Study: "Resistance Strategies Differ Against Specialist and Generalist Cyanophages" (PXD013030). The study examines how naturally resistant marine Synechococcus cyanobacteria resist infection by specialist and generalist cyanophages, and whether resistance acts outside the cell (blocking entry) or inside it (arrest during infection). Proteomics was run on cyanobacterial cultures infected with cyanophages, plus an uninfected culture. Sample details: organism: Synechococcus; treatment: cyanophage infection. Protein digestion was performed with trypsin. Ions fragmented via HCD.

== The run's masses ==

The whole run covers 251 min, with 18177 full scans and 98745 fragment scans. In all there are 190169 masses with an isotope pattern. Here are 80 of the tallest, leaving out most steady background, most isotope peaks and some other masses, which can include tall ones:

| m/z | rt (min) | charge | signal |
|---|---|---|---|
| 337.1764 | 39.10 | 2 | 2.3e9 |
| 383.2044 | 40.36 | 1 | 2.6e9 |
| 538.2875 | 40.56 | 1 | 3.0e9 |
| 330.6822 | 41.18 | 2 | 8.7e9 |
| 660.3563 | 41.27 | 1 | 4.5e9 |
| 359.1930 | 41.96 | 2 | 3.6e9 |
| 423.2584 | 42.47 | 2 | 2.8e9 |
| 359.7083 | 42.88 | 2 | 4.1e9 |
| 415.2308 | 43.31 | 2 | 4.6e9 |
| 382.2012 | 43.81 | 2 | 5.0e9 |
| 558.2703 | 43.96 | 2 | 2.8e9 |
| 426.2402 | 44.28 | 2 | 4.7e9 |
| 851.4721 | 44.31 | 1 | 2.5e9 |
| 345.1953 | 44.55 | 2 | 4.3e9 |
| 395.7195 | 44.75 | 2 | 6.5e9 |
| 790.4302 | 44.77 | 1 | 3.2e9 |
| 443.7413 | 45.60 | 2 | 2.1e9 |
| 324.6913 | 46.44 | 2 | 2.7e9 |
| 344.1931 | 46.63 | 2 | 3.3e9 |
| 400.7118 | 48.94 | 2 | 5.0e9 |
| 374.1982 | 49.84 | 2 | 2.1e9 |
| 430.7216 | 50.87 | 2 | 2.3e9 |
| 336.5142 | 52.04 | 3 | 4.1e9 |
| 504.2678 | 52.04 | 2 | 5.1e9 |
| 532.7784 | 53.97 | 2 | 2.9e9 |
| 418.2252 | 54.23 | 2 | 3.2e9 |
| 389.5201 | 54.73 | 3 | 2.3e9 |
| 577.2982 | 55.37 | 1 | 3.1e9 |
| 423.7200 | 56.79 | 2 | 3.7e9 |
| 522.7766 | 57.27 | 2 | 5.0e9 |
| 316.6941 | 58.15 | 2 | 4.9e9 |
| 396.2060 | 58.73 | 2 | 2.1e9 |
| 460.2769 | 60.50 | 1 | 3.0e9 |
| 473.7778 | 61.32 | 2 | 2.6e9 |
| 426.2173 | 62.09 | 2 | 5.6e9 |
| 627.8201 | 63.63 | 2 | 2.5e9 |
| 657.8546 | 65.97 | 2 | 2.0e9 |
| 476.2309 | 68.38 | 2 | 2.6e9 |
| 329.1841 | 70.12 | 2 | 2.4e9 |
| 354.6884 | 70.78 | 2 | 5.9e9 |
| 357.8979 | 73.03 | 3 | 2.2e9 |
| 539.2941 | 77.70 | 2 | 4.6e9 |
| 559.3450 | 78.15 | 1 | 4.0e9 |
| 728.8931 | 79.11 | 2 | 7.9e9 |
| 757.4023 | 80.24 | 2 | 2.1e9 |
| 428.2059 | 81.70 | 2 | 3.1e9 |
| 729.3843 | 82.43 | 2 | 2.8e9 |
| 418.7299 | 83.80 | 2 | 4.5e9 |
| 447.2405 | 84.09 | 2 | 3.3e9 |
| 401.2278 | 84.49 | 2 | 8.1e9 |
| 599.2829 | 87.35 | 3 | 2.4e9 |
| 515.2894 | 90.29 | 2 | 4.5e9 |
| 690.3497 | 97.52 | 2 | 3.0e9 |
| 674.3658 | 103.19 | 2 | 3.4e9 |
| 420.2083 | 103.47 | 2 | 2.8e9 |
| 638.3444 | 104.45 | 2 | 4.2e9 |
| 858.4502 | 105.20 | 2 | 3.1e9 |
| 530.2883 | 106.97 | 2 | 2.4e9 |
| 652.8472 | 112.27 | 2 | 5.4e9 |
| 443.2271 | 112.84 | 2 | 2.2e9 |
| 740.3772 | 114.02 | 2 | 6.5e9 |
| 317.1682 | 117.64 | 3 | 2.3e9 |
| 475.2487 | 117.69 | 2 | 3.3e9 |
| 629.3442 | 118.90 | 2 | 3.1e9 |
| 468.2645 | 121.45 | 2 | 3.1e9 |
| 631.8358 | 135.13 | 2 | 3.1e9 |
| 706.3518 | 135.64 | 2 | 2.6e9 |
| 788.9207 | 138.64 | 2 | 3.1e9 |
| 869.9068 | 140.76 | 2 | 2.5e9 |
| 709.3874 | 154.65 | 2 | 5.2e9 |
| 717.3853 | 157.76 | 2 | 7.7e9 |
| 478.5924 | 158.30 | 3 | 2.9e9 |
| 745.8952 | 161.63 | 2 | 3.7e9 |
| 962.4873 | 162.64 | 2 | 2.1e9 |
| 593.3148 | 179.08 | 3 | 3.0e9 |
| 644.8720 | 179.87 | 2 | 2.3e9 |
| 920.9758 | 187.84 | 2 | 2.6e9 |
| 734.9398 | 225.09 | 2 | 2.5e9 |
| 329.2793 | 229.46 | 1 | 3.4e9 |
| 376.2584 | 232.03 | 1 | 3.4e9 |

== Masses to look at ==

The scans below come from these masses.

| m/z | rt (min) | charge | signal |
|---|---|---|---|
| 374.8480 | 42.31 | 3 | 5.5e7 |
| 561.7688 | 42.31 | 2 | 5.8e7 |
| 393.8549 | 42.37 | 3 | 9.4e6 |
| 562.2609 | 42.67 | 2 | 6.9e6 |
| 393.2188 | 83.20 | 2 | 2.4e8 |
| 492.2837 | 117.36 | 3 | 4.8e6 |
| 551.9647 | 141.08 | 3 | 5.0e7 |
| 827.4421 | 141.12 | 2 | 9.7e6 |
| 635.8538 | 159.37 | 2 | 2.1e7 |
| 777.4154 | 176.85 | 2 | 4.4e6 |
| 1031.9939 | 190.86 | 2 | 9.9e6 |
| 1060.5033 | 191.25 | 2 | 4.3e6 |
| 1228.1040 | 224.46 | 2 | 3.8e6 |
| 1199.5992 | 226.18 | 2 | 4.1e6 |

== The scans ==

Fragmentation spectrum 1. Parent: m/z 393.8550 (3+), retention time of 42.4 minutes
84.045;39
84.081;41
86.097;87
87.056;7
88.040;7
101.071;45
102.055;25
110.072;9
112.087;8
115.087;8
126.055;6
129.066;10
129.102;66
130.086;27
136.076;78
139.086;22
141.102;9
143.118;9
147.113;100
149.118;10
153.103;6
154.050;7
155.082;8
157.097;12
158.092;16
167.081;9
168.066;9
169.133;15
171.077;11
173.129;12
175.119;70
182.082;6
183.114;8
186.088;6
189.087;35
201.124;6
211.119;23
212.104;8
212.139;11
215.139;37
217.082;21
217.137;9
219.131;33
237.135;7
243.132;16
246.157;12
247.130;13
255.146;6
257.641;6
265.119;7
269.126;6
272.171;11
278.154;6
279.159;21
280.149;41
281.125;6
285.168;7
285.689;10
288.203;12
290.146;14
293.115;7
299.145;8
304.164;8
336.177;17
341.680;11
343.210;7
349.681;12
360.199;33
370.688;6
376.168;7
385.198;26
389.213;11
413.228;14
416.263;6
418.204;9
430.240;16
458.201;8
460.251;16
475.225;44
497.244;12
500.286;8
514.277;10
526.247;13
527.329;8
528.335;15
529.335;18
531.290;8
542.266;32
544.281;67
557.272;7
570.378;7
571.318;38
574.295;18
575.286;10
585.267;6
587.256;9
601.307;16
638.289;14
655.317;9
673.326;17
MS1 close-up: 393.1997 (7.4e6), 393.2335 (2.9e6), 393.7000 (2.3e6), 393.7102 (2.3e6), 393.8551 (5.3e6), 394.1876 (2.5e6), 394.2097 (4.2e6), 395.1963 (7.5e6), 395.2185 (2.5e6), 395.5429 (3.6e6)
Top candidate: (cam)-ARQEYDNAR
Estimated probability: 75%
Alternatives: none in contention
Marked peaks:
175.119: y1
246.157: y2
360.199: y3
475.225: y4
638.289: y5
526.247: y8++
129.066: b1
285.168: b2
413.228: b3
542.266: b4
158.092: y1-NH3
458.201: y4-NH3
101.071: a1
84.045: immonium E-H2O
87.056: immonium N
88.040: immonium D
102.055: immonium E
112.087: immonium R-NH3
136.076: immonium Y

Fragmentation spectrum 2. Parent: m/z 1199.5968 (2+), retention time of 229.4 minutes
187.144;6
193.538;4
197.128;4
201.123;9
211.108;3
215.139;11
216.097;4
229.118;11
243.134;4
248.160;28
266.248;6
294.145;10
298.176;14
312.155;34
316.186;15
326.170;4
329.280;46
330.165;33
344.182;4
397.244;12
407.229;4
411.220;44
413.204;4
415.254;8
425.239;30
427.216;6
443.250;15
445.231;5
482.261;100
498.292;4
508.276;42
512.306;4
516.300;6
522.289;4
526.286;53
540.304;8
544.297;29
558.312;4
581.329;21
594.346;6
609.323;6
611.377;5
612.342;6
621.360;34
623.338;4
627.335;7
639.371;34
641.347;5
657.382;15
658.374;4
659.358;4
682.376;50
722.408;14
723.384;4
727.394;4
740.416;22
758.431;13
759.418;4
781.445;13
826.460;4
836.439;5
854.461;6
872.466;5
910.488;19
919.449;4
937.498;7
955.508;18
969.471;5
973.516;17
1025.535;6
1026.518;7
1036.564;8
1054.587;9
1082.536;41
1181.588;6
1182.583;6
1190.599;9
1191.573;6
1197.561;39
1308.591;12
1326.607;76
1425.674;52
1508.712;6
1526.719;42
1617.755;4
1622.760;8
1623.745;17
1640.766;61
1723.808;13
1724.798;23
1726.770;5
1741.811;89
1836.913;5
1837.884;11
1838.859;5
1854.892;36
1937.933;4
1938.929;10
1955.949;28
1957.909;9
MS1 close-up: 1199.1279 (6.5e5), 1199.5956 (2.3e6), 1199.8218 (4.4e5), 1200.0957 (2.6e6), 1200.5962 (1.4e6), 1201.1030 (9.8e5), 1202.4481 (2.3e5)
Top candidate: EVTLTLTNTVEDGDEVTVAYTK
Estimated probability: 99%
Alternatives: none in contention
Marked peaks:
248.160: y2
411.220: y3
482.261: y4
581.329: y5
682.376: y6
781.445: y7
910.488: y8
1082.536: y10
1197.561: y11
1326.607: y12
1425.674: y13
1526.719: y14
1640.766: y15
1741.811: y16
1854.892: y17
1955.949: y18
229.118: b2
330.165: b3
443.250: b4
544.297: b5
657.382: b6
758.431: b7
872.466: b8
973.516: b9
1617.755: b15
1308.591: y12-H2O
1508.712: y14-H2O
1622.760: y15-H2O
1623.745: y15-NH3
1723.808: y16-H2O
1724.798: y16-NH3
1837.884: y17-NH3
1937.933: y18-H2O
1938.929: y18-NH3
969.471: y18-H2O++
211.108: b2-H2O
312.155: b3-H2O
425.239: b4-H2O
526.286: b5-H2O
639.371: b6-H2O
740.416: b7-H2O
854.461: b8-H2O
955.508: b9-H2O
201.123: a2
415.254: a4
516.300: a5
1190.599: precursor-H2O++
187.144: internal TL-CO
197.128: internal TL-H2O
215.139: internal TL
216.097: internal TN
298.176: internal TLT-H2O
316.186: internal TLT

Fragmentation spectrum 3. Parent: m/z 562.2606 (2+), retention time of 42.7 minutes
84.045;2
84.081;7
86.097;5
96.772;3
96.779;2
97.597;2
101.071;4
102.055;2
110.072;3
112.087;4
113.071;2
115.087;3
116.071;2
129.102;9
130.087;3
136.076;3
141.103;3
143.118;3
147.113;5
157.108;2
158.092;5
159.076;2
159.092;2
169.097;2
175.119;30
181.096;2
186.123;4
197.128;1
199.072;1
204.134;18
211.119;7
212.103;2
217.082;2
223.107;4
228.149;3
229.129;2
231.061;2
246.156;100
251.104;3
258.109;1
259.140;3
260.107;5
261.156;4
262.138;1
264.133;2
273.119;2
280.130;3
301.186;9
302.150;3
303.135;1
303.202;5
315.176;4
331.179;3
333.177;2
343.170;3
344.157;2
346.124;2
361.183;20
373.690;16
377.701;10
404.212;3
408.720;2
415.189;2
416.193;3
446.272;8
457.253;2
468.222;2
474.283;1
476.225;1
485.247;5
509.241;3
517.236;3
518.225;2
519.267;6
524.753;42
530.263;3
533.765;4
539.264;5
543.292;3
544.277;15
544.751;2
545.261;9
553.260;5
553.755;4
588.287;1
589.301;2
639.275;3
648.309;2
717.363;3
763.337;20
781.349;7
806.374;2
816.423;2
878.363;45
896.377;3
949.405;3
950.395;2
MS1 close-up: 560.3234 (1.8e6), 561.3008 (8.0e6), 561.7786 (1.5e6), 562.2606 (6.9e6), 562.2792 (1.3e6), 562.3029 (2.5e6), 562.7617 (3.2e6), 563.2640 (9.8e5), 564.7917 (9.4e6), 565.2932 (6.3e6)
Top candidate: ARQEYDN(deam)AR
Estimated probability: 99%
Alternatives: none in contention
Marked peaks:
175.119: y1
246.156: y2
361.183: y3
639.275: y5
896.377: y7
228.149: b2
485.247: b4
648.309: b5
763.337: b6
878.363: b7
949.405: b8
157.108: y1-H2O
158.092: y1-NH3
229.129: y2-NH3
343.170: y3-H2O
344.157: y3-NH3
518.225: y8-NH3++
211.119: b2-NH3
468.222: b4-NH3
457.253: a4
553.260: precursor-H2O++
231.061: internal DN(deam)
258.109: internal QE
84.045: immonium E-H2O
101.071: immonium Q
102.055: immonium E
112.087: immonium R-NH3
136.076: immonium Y

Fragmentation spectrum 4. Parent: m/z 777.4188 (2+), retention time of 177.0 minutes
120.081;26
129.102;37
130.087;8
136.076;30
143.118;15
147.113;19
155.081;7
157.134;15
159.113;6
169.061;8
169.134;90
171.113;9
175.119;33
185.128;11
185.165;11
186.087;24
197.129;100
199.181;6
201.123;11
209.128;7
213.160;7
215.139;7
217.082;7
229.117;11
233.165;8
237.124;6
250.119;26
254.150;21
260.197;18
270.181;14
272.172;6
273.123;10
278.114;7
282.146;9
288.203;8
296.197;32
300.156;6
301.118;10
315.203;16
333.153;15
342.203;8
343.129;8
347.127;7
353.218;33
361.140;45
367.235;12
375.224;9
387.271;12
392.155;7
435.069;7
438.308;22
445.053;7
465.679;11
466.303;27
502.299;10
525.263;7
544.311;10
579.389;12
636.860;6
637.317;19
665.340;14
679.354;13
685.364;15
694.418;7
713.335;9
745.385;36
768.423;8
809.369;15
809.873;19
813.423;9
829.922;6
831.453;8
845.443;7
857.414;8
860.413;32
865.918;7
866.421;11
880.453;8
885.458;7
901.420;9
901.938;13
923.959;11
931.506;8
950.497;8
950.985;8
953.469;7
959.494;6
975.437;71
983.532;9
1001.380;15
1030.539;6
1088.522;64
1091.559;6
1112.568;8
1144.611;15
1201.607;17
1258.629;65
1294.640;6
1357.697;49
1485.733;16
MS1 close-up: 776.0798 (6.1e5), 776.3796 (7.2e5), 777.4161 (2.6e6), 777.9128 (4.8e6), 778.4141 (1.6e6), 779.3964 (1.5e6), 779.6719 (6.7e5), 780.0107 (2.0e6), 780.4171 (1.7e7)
Top candidate: PVVGLLDDGADDVLR
Estimated probability: 90%
Alternatives: none in contention
Marked peaks:
175.119: y1
288.203: y2
387.271: y3
502.299: y4
745.385: y7
860.413: y8
975.437: y9
1088.522: y10
1201.607: y11
1258.629: y12
1357.697: y13
679.354: y13++
197.129: b2
296.197: b3
353.218: b4
466.303: b5
579.389: b6
694.418: b7
169.134: a2
438.308: a5
143.118: internal GL-CO
171.113: internal GL
185.165: internal VL-CO
201.123: internal LD-CO
213.160: internal VL
229.117: internal LD
270.181: internal VGL
342.203: internal LLD

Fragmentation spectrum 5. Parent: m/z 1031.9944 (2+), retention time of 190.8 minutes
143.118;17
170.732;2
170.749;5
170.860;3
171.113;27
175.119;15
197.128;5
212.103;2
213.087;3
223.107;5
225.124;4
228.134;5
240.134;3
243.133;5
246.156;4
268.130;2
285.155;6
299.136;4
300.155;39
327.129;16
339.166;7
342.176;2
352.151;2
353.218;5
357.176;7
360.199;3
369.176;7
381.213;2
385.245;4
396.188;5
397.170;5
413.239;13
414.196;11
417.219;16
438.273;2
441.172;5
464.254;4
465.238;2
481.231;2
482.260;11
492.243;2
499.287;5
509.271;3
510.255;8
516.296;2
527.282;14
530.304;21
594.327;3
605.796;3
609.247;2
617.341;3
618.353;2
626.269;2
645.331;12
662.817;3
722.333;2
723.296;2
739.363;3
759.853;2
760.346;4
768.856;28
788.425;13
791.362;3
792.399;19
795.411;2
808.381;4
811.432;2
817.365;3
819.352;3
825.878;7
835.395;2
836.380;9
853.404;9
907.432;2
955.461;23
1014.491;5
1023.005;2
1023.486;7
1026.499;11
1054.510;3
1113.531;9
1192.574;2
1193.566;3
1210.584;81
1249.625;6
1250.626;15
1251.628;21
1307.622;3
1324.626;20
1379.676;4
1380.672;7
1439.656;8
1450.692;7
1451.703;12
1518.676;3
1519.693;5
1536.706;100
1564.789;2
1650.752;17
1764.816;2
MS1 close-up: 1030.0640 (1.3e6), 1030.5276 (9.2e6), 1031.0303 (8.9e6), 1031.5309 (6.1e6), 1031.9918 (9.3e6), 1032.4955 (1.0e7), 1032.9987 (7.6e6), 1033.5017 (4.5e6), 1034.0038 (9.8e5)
Top candidate: GLELNPDNPSAYFDLGNAR
Estimated probability: 99%
Alternatives: none in contention
Marked peaks:
175.119: y1
246.156: y2
360.199: y3
417.219: y4
530.304: y5
645.331: y6
792.399: y7
955.461: y8
1026.499: y9
1113.531: y10
1210.584: y11
605.796: y11++
1324.626: y12
662.817: y12++
1439.656: y13
1536.706: y14
768.856: y14++
1650.752: y15
825.878: y15++
171.113: b2
300.155: b3
413.239: b4
527.282: b5
739.363: b7
853.404: b8
1192.574: y11-H2O
1193.566: y11-NH3
1519.693: y14-NH3
759.853: y14-H2O++
760.346: y14-NH3++
817.365: y15-NH3++
509.271: b5-H2O
510.255: b5-NH3
722.333: b7-NH3
835.395: b8-H2O
836.380: b8-NH3
143.118: a2
385.245: a4
499.287: a5
1023.486: precursor-NH3++
212.103: internal NP
213.087: internal PD
225.124: internal LE-H2O
228.134: internal LN
243.133: internal LE
285.155: internal LGN
299.136: internal NPS
327.129: internal NPD
339.166: internal ELN-H2O
357.176: internal ELN
441.172: internal NPDN
Looks chimeric with: GIVNNLAEPVFSSDTPMIR, 2+, precursor 1030.53. Ions: y4 516.296, y5 617.341, b8 811.432, y11 1249.625

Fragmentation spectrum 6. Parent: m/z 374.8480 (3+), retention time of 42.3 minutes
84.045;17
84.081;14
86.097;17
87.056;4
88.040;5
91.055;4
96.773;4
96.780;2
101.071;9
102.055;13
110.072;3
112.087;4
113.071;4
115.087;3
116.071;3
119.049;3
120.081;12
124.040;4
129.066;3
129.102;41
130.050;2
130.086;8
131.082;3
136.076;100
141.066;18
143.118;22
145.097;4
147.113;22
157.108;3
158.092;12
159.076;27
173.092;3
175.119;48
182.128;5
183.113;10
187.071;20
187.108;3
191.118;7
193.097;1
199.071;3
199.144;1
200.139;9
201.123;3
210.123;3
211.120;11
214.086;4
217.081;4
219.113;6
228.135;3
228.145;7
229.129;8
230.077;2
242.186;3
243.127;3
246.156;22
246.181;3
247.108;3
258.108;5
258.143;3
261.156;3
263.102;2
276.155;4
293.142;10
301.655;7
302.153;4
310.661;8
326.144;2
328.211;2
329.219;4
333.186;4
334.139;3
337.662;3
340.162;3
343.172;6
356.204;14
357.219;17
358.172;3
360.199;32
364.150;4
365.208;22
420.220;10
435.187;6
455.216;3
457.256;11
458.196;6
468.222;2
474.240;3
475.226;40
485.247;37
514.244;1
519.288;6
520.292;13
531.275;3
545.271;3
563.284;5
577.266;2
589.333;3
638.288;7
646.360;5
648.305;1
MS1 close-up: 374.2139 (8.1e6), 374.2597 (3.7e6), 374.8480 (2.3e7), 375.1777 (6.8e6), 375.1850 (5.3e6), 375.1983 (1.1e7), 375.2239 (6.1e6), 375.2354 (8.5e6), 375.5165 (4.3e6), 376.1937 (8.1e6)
Against scan 3, the neutral mass is about 0.98 Da lighter. The peaks in common include that scan's b2, b4, b5, y1 and y2. Moved by the same mass: that scan's y3 to 360.199, y5 to 638.288.
Top candidate: ARQEYDNAR
Estimated probability: 99%
Alternatives: none in contention
Marked peaks:
175.119: y1
246.156: y2
360.199: y3
475.226: y4
638.288: y5
228.145: b2
356.204: b3
485.247: b4
243.127: b4++
648.305: b5
157.108: y1-H2O
158.092: y1-NH3
229.129: y2-NH3
343.172: y3-NH3
458.196: y4-NH3
211.120: b2-NH3
468.222: b4-NH3
328.211: a3
84.045: immonium E-H2O
87.056: immonium N
88.040: immonium D
101.071: immonium Q
102.055: immonium E
112.087: immonium R-NH3
136.076: immonium Y

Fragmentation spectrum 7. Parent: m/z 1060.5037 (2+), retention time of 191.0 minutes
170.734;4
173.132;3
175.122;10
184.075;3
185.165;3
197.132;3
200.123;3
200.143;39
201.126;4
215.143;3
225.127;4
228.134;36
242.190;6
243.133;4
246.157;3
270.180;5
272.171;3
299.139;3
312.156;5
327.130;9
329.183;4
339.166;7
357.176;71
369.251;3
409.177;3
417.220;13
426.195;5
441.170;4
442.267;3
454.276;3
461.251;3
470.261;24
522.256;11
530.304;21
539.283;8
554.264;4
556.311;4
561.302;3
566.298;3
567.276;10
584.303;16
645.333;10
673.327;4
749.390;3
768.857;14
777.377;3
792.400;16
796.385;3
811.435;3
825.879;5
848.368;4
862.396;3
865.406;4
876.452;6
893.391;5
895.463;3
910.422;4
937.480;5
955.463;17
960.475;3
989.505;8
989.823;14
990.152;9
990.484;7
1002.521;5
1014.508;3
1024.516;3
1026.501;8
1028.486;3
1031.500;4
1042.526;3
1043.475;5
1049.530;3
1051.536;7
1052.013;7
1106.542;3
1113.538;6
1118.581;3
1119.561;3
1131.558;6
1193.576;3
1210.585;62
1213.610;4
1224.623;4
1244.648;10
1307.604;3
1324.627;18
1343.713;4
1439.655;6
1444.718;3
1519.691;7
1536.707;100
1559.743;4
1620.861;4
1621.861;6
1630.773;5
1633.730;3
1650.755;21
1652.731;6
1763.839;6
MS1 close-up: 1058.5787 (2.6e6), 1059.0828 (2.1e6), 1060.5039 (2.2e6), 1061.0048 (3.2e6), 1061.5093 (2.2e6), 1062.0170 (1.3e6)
Compared with scan 5, this peptide measures about 57.02 Da heavier. Shared peaks include that scan's y10, y11, y12, y13, y14, y14++, y15 and y15++. Moved by the same mass: that scan's b2 to 228.134, b3 to 357.176, b4 to 470.261, b5 to 584.303, b7 to 796.385.
Top candidate: (cam)-GLELNPDNPSAYFDLGNAR
Estimated probability: 55%
Alternatives: none in contention
Marked peaks:
246.157: y2
417.220: y4
530.304: y5
645.333: y6
792.400: y7
955.463: y8
1026.501: y9
1113.538: y10
1210.585: y11
1324.627: y12
1439.655: y13
1536.707: y14
768.857: y14++
1650.755: y15
825.879: y15++
1763.839: y16
228.134: b2
357.176: b3
470.261: b4
584.303: b5
796.385: b7
910.422: b8
1307.604: y12-NH3
1519.691: y14-NH3
1633.730: y15-NH3
339.166: b3-H2O
566.298: b5-H2O
567.276: b5-NH3
329.183: a3
442.267: a4
556.311: a5
243.133: internal LE
327.130: internal NPD
441.170: internal NPDN

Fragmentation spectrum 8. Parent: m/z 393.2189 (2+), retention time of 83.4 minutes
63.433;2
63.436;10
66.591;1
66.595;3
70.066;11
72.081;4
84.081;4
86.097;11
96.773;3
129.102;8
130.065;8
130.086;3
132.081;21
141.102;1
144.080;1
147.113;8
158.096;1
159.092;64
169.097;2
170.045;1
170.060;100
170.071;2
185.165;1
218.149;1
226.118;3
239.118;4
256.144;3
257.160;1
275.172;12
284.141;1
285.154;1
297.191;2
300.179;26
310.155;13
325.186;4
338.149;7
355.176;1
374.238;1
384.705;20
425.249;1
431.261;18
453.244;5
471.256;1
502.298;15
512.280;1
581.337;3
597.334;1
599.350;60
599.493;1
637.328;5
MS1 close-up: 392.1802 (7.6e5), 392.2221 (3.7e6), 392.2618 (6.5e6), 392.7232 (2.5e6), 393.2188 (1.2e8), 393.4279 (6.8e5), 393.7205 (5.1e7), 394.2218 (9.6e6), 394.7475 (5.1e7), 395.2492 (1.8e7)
Top candidate: WPAGVGAK
Estimated probability: 99%
Alternatives: none in contention
Marked peaks:
147.113: y1
218.149: y2
275.172: y3
374.238: y4
431.261: y5
502.298: y6
599.350: y7
300.179: y7++
284.141: b2
355.176: b3
129.102: y1-H2O
130.086: y1-NH3
257.160: y3-H2O
256.144: a2
384.705: precursor-NH3++
141.102: internal PA-CO
169.097: internal PA
226.118: internal PAG
285.154: internal AGVG
325.186: internal PAGV
453.244: internal PAGVGA
70.066: immonium P
72.081: immonium V
84.081: immonium K-NH3
159.092: immonium W

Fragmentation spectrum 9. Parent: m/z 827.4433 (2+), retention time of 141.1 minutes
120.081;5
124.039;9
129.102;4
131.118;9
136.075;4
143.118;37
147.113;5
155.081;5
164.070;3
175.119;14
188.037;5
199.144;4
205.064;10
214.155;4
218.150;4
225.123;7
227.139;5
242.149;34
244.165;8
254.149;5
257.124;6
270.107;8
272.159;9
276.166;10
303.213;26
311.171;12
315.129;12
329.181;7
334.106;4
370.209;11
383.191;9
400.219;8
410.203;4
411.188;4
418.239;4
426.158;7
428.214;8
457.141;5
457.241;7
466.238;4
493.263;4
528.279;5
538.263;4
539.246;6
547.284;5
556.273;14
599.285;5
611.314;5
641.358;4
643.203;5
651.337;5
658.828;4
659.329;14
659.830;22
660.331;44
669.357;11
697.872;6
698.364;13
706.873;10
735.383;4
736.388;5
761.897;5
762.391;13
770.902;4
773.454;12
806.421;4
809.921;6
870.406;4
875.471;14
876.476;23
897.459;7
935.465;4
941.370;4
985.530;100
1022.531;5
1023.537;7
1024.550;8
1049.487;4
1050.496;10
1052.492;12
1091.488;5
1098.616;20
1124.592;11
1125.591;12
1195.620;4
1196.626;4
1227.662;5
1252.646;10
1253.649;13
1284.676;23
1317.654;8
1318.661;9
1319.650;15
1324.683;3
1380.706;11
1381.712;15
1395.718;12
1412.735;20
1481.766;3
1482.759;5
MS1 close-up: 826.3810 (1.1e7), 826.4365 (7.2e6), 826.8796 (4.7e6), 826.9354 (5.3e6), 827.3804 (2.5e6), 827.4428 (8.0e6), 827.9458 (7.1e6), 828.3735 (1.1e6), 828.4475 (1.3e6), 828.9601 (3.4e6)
Top candidate: IQQGEIPDILEDKR
Estimated probability: 99%
Alternatives: none in contention
Marked peaks:
175.119: y1
303.213: y2
418.239: y3
547.284: y4
773.454: y6
985.530: y8
1098.616: y9
1227.662: y10
1284.676: y11
1412.735: y12
706.873: y12++
770.902: y13++
242.149: b2
370.209: b3
556.273: b5
669.357: b6
1395.718: y12-NH3
697.872: y12-H2O++
698.364: y12-NH3++
761.897: y13-H2O++
762.391: y13-NH3++
225.123: b2-NH3
410.203: b4-NH3
538.263: b5-H2O
539.246: b5-NH3
214.155: a2
528.279: a5
641.358: a6
315.129: internal QGE
428.214: internal QGEI

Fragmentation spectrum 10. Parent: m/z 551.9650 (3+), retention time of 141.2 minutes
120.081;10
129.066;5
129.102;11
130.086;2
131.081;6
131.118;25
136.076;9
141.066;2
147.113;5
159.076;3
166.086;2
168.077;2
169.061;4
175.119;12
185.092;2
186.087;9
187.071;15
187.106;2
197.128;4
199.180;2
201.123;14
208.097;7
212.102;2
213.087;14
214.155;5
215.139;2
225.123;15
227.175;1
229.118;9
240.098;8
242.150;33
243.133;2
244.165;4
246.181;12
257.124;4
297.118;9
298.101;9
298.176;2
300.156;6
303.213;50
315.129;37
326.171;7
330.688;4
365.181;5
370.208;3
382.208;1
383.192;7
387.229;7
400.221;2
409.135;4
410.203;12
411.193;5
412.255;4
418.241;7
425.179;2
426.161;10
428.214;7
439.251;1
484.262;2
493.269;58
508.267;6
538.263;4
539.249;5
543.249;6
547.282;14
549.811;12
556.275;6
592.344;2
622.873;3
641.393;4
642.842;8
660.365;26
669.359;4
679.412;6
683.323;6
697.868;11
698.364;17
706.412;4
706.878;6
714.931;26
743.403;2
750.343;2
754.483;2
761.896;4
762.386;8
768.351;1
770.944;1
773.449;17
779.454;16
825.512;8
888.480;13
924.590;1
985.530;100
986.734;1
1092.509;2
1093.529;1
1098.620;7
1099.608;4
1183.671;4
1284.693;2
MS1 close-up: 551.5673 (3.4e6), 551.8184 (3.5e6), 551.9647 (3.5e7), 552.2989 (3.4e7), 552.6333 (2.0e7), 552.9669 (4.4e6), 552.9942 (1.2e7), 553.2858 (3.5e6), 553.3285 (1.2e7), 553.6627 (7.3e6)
Same neutral mass as scan 9, in a different charge state and at about the same time. Recurring here: scan 9's y1, y2, y3, y4, y6, y8, y9 and y12++.
Top candidate: IQQGEIPDILEDKR
Estimated probability: 99%
Alternatives: none in contention
Marked peaks:
175.119: y1
303.213: y2
418.241: y3
547.282: y4
660.365: y5
330.688: y5++
773.449: y6
387.229: y6++
888.480: y7
985.530: y8
493.269: y8++
1098.620: y9
549.811: y9++
642.842: y11++
706.878: y12++
242.150: b2
370.208: b3
556.275: b5
669.359: b6
484.262: y8-H2O++
697.868: y12-H2O++
698.364: y12-NH3++
761.896: y13-H2O++
762.386: y13-NH3++
225.123: b2-NH3
410.203: b4-NH3
538.263: b5-H2O
539.249: b5-NH3
214.155: a2
159.076: internal GE-CO
169.061: internal GE-H2O
185.092: internal PD-CO
186.087: internal QG
187.071: internal GE
199.180: internal IL-CO
201.123: internal DI-CO
213.087: internal PD
215.139: internal EI-CO
227.175: internal IL
229.118: internal DI
243.133: internal EI
257.124: internal QQ
297.118: internal QGE-H2O
300.156: internal GEI
315.129: internal QGE
326.171: internal IPD
428.214: internal QGEI
683.323: internal PDILED

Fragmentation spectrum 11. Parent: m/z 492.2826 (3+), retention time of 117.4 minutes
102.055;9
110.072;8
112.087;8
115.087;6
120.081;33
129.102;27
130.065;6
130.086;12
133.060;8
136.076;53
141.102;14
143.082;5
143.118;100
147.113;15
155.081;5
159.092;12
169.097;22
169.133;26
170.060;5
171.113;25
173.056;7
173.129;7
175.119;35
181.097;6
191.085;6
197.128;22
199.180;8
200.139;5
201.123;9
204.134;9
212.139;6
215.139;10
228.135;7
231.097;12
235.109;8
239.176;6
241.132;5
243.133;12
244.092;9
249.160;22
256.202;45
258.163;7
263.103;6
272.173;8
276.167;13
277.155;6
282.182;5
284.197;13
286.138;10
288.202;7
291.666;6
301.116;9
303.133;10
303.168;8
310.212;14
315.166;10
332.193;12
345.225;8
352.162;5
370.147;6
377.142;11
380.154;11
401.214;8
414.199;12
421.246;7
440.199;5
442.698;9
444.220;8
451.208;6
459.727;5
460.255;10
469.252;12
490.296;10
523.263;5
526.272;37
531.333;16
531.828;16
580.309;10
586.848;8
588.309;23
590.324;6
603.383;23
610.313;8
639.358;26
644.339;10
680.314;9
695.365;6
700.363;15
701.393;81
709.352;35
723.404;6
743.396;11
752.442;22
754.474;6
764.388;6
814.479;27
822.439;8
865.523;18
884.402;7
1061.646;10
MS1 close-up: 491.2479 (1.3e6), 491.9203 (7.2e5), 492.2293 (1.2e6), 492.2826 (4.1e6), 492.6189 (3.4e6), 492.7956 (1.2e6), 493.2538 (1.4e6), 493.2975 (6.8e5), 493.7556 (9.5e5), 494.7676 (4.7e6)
Top candidate: unassigned

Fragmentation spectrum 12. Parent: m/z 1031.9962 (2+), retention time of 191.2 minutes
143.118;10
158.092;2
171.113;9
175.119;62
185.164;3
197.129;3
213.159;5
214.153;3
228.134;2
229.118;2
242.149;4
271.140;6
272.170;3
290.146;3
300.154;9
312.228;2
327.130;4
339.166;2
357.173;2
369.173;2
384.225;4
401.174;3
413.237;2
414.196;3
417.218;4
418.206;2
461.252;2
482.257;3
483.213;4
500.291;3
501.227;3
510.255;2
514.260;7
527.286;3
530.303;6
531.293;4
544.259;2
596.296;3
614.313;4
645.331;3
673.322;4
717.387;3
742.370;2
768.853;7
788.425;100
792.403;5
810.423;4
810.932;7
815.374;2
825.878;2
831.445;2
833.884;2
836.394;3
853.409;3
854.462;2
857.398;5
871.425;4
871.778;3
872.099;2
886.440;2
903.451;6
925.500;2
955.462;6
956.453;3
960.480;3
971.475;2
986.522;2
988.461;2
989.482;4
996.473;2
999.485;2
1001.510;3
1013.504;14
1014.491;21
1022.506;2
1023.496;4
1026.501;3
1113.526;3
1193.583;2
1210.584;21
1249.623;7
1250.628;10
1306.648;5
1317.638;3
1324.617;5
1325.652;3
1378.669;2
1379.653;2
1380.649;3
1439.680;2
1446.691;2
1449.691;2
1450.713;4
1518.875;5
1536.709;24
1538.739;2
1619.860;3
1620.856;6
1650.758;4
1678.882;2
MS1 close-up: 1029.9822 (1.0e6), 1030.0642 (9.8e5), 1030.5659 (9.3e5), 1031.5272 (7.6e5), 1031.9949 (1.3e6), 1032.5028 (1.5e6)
Same precursor as scan 5 and at about the same time. Recurring here: scan 5's y10, y11, y12, y13, y14, y14++, y15 and y15++.
Top candidate: GLELNPDNPSAYFDLGNAR
Estimated probability: 99%
Alternatives: none in contention
Marked peaks:
175.119: y1
417.218: y4
530.303: y5
645.331: y6
792.403: y7
955.462: y8
1026.501: y9
1113.526: y10
1210.584: y11
1324.617: y12
1439.680: y13
1536.709: y14
768.853: y14++
1650.758: y15
825.878: y15++
171.113: b2
300.154: b3
413.237: b4
527.286: b5
853.409: b8
158.092: y1-NH3
510.255: b5-NH3
836.394: b8-NH3
143.118: a2
1023.496: precursor-NH3++
327.130: internal NPD

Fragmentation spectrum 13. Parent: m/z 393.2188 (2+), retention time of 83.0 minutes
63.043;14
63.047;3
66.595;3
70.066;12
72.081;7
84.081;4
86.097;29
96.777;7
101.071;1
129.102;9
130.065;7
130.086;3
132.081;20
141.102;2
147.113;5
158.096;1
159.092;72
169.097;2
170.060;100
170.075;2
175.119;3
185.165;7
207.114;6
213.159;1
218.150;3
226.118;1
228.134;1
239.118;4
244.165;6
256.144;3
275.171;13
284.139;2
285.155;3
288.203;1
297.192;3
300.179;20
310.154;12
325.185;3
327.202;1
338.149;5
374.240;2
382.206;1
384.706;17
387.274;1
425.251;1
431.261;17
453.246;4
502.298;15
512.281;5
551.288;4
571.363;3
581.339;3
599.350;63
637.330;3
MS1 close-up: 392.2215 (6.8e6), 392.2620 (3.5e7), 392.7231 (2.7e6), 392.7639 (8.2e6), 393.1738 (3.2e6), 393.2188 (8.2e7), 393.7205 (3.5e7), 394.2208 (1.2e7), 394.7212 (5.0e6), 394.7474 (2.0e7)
Same precursor as scan 8 and at about the same time. Shared peaks include that scan's y1, y2, y3, y4, y5, y6, y7 and y7++.
Top candidate: WPAGVGAK
Estimated probability: 99%
Alternatives: none in contention
Marked peaks:
147.113: y1
218.150: y2
275.171: y3
374.240: y4
431.261: y5
502.298: y6
599.350: y7
300.179: y7++
284.139: b2
129.102: y1-H2O
130.086: y1-NH3
256.144: a2
384.706: precursor-NH3++
141.102: internal PA-CO
169.097: internal PA
226.118: internal PAG
228.134: internal AGV
285.155: internal AGVG
325.185: internal PAGV
382.206: internal PAGVG
453.246: internal PAGVGA
70.066: immonium P
72.081: immonium V
84.081: immonium K-NH3
159.092: immonium W

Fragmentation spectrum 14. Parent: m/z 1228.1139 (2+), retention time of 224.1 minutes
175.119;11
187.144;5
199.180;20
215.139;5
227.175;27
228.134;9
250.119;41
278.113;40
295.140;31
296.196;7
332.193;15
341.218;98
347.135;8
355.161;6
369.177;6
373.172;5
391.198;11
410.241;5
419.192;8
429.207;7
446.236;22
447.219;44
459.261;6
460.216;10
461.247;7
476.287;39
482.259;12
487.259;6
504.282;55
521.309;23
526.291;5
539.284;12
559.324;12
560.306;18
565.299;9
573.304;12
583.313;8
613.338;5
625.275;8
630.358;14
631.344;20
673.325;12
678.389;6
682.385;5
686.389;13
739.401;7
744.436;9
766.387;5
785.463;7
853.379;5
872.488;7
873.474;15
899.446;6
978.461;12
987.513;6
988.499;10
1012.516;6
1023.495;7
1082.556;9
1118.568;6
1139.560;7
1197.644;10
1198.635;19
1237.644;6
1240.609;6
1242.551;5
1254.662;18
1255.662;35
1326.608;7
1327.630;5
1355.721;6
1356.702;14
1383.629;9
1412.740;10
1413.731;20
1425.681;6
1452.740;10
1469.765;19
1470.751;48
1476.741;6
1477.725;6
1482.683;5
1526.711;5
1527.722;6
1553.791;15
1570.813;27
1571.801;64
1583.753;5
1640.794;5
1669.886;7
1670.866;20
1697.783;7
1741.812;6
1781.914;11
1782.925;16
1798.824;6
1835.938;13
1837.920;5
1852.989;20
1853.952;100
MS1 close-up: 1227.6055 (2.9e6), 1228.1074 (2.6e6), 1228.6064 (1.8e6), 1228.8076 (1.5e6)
Top candidate: (cam)-EVTLTLTNTVEDGDEVTVAYTK
Estimated probability: 20%
Alternatives: E(cam)VTLTLTNTVEDGDEVTVAYTK (confidence 10%)
Marked peaks (first sequence):
482.259: y4
682.385: y6
1082.556: y10
1326.608: y12
1425.681: y13
1526.711: y14
1640.794: y15
1741.812: y16
978.461: y18++
369.177: b3-H2O
583.313: b5-H2O
1012.516: b9-H2O
1527.722: b14-H2O

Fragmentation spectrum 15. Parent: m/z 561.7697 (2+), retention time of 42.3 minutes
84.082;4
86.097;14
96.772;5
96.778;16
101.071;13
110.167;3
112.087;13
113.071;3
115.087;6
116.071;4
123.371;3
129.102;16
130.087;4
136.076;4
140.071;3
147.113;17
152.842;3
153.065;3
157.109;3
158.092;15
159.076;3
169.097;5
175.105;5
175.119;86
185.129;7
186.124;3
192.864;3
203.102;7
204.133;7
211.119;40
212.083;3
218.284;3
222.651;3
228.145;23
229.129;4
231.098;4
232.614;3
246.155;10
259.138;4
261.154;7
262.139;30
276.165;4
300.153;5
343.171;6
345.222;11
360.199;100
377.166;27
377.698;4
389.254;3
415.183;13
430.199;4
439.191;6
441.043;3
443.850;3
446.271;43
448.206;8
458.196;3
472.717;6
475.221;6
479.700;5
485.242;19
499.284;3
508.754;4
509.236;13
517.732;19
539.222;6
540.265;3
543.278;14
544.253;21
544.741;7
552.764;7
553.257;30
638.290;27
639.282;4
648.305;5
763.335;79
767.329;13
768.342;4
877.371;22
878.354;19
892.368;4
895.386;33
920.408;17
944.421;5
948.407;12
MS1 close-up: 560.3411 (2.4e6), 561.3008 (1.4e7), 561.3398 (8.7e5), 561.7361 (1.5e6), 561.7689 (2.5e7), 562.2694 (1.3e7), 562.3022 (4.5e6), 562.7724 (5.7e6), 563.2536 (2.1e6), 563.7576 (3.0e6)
Same neutral mass as scan 6, at another charge and at about the same time. The peaks in common include that scan's b2, b4, b5, y1, y2, y3, y4 and y5.
Top candidate: ARQEYDNAR
Estimated probability: 99%
Alternatives: none in contention
Marked peaks:
175.119: y1
246.155: y2
360.199: y3
475.221: y4
638.290: y5
767.329: y6
895.386: y7
448.206: y7++
228.145: b2
485.242: b4
648.305: b5
763.335: b6
877.371: b7
439.191: b7++
948.407: b8
157.109: y1-H2O
158.092: y1-NH3
229.129: y2-NH3
343.171: y3-NH3
458.196: y4-NH3
878.354: y7-NH3
517.732: y8-NH3++
211.119: b2-NH3
552.764: precursor-H2O++
553.257: precursor-NH3++
101.071: immonium Q
112.087: immonium R-NH3
136.076: immonium Y

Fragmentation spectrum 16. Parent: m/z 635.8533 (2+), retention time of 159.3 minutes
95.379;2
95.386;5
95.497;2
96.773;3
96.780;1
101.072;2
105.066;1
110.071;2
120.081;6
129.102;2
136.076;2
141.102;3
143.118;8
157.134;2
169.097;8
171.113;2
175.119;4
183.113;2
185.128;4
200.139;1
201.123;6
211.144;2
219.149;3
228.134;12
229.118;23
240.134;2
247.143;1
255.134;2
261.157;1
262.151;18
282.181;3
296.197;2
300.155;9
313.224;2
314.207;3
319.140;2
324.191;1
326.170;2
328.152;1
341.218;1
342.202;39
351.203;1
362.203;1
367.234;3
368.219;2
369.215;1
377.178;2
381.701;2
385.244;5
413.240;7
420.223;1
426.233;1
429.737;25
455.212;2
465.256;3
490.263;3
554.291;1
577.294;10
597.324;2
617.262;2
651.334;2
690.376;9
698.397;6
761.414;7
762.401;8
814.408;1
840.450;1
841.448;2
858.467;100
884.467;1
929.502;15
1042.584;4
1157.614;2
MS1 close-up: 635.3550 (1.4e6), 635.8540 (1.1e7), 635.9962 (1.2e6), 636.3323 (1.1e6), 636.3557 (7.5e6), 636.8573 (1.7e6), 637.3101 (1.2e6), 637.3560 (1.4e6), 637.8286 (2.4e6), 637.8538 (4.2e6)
Top candidate: LDLAPALSIDSR
Estimated probability: 99%
Alternatives: none in contention
Marked peaks:
175.119: y1
262.151: y2
377.178: y3
490.263: y4
577.294: y5
690.376: y6
761.414: y7
858.467: y8
429.737: y8++
929.502: y9
465.256: y9++
1042.584: y10
1157.614: y11
229.118: b2
342.202: b3
413.240: b4
840.450: y8-H2O
841.448: y8-NH3
324.191: b3-H2O
201.123: a2
314.207: a3
385.244: a4
141.102: internal AP-CO
157.134: internal LA-CO
169.097: internal AP
185.128: internal LA
240.134: internal APA
282.181: internal LAP
300.155: internal DLA
369.215: internal PALS
597.324: internal PALSID

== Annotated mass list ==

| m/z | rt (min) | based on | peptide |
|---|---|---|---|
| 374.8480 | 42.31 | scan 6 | ARQEYDNAR |
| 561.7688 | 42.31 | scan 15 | ARQEYDNAR |
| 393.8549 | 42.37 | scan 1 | (cam)-ARQEYDNAR (uncertain) |
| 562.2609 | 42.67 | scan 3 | ARQEYDN(deam)AR |
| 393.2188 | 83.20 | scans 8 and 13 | WPAGVGAK |
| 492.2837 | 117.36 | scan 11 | not assigned |
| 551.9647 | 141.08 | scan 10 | IQQGEIPDILEDKR |
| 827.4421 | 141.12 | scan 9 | IQQGEIPDILEDKR |
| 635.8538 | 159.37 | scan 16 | LDLAPALSIDSR |
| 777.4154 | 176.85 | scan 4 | PVVGLLDDGADDVLR |
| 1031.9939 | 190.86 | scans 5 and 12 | GLELNPDNPSAYFDLGNAR |
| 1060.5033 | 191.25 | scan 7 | (cam)-GLELNPDNPSAYFDLGNAR (uncertain) |
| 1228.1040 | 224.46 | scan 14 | (cam)-EVTLTLTNTVEDGDEVTVAYTK (only a guess) |
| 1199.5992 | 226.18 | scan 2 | EVTLTLTNTVEDGDEVTVAYTK |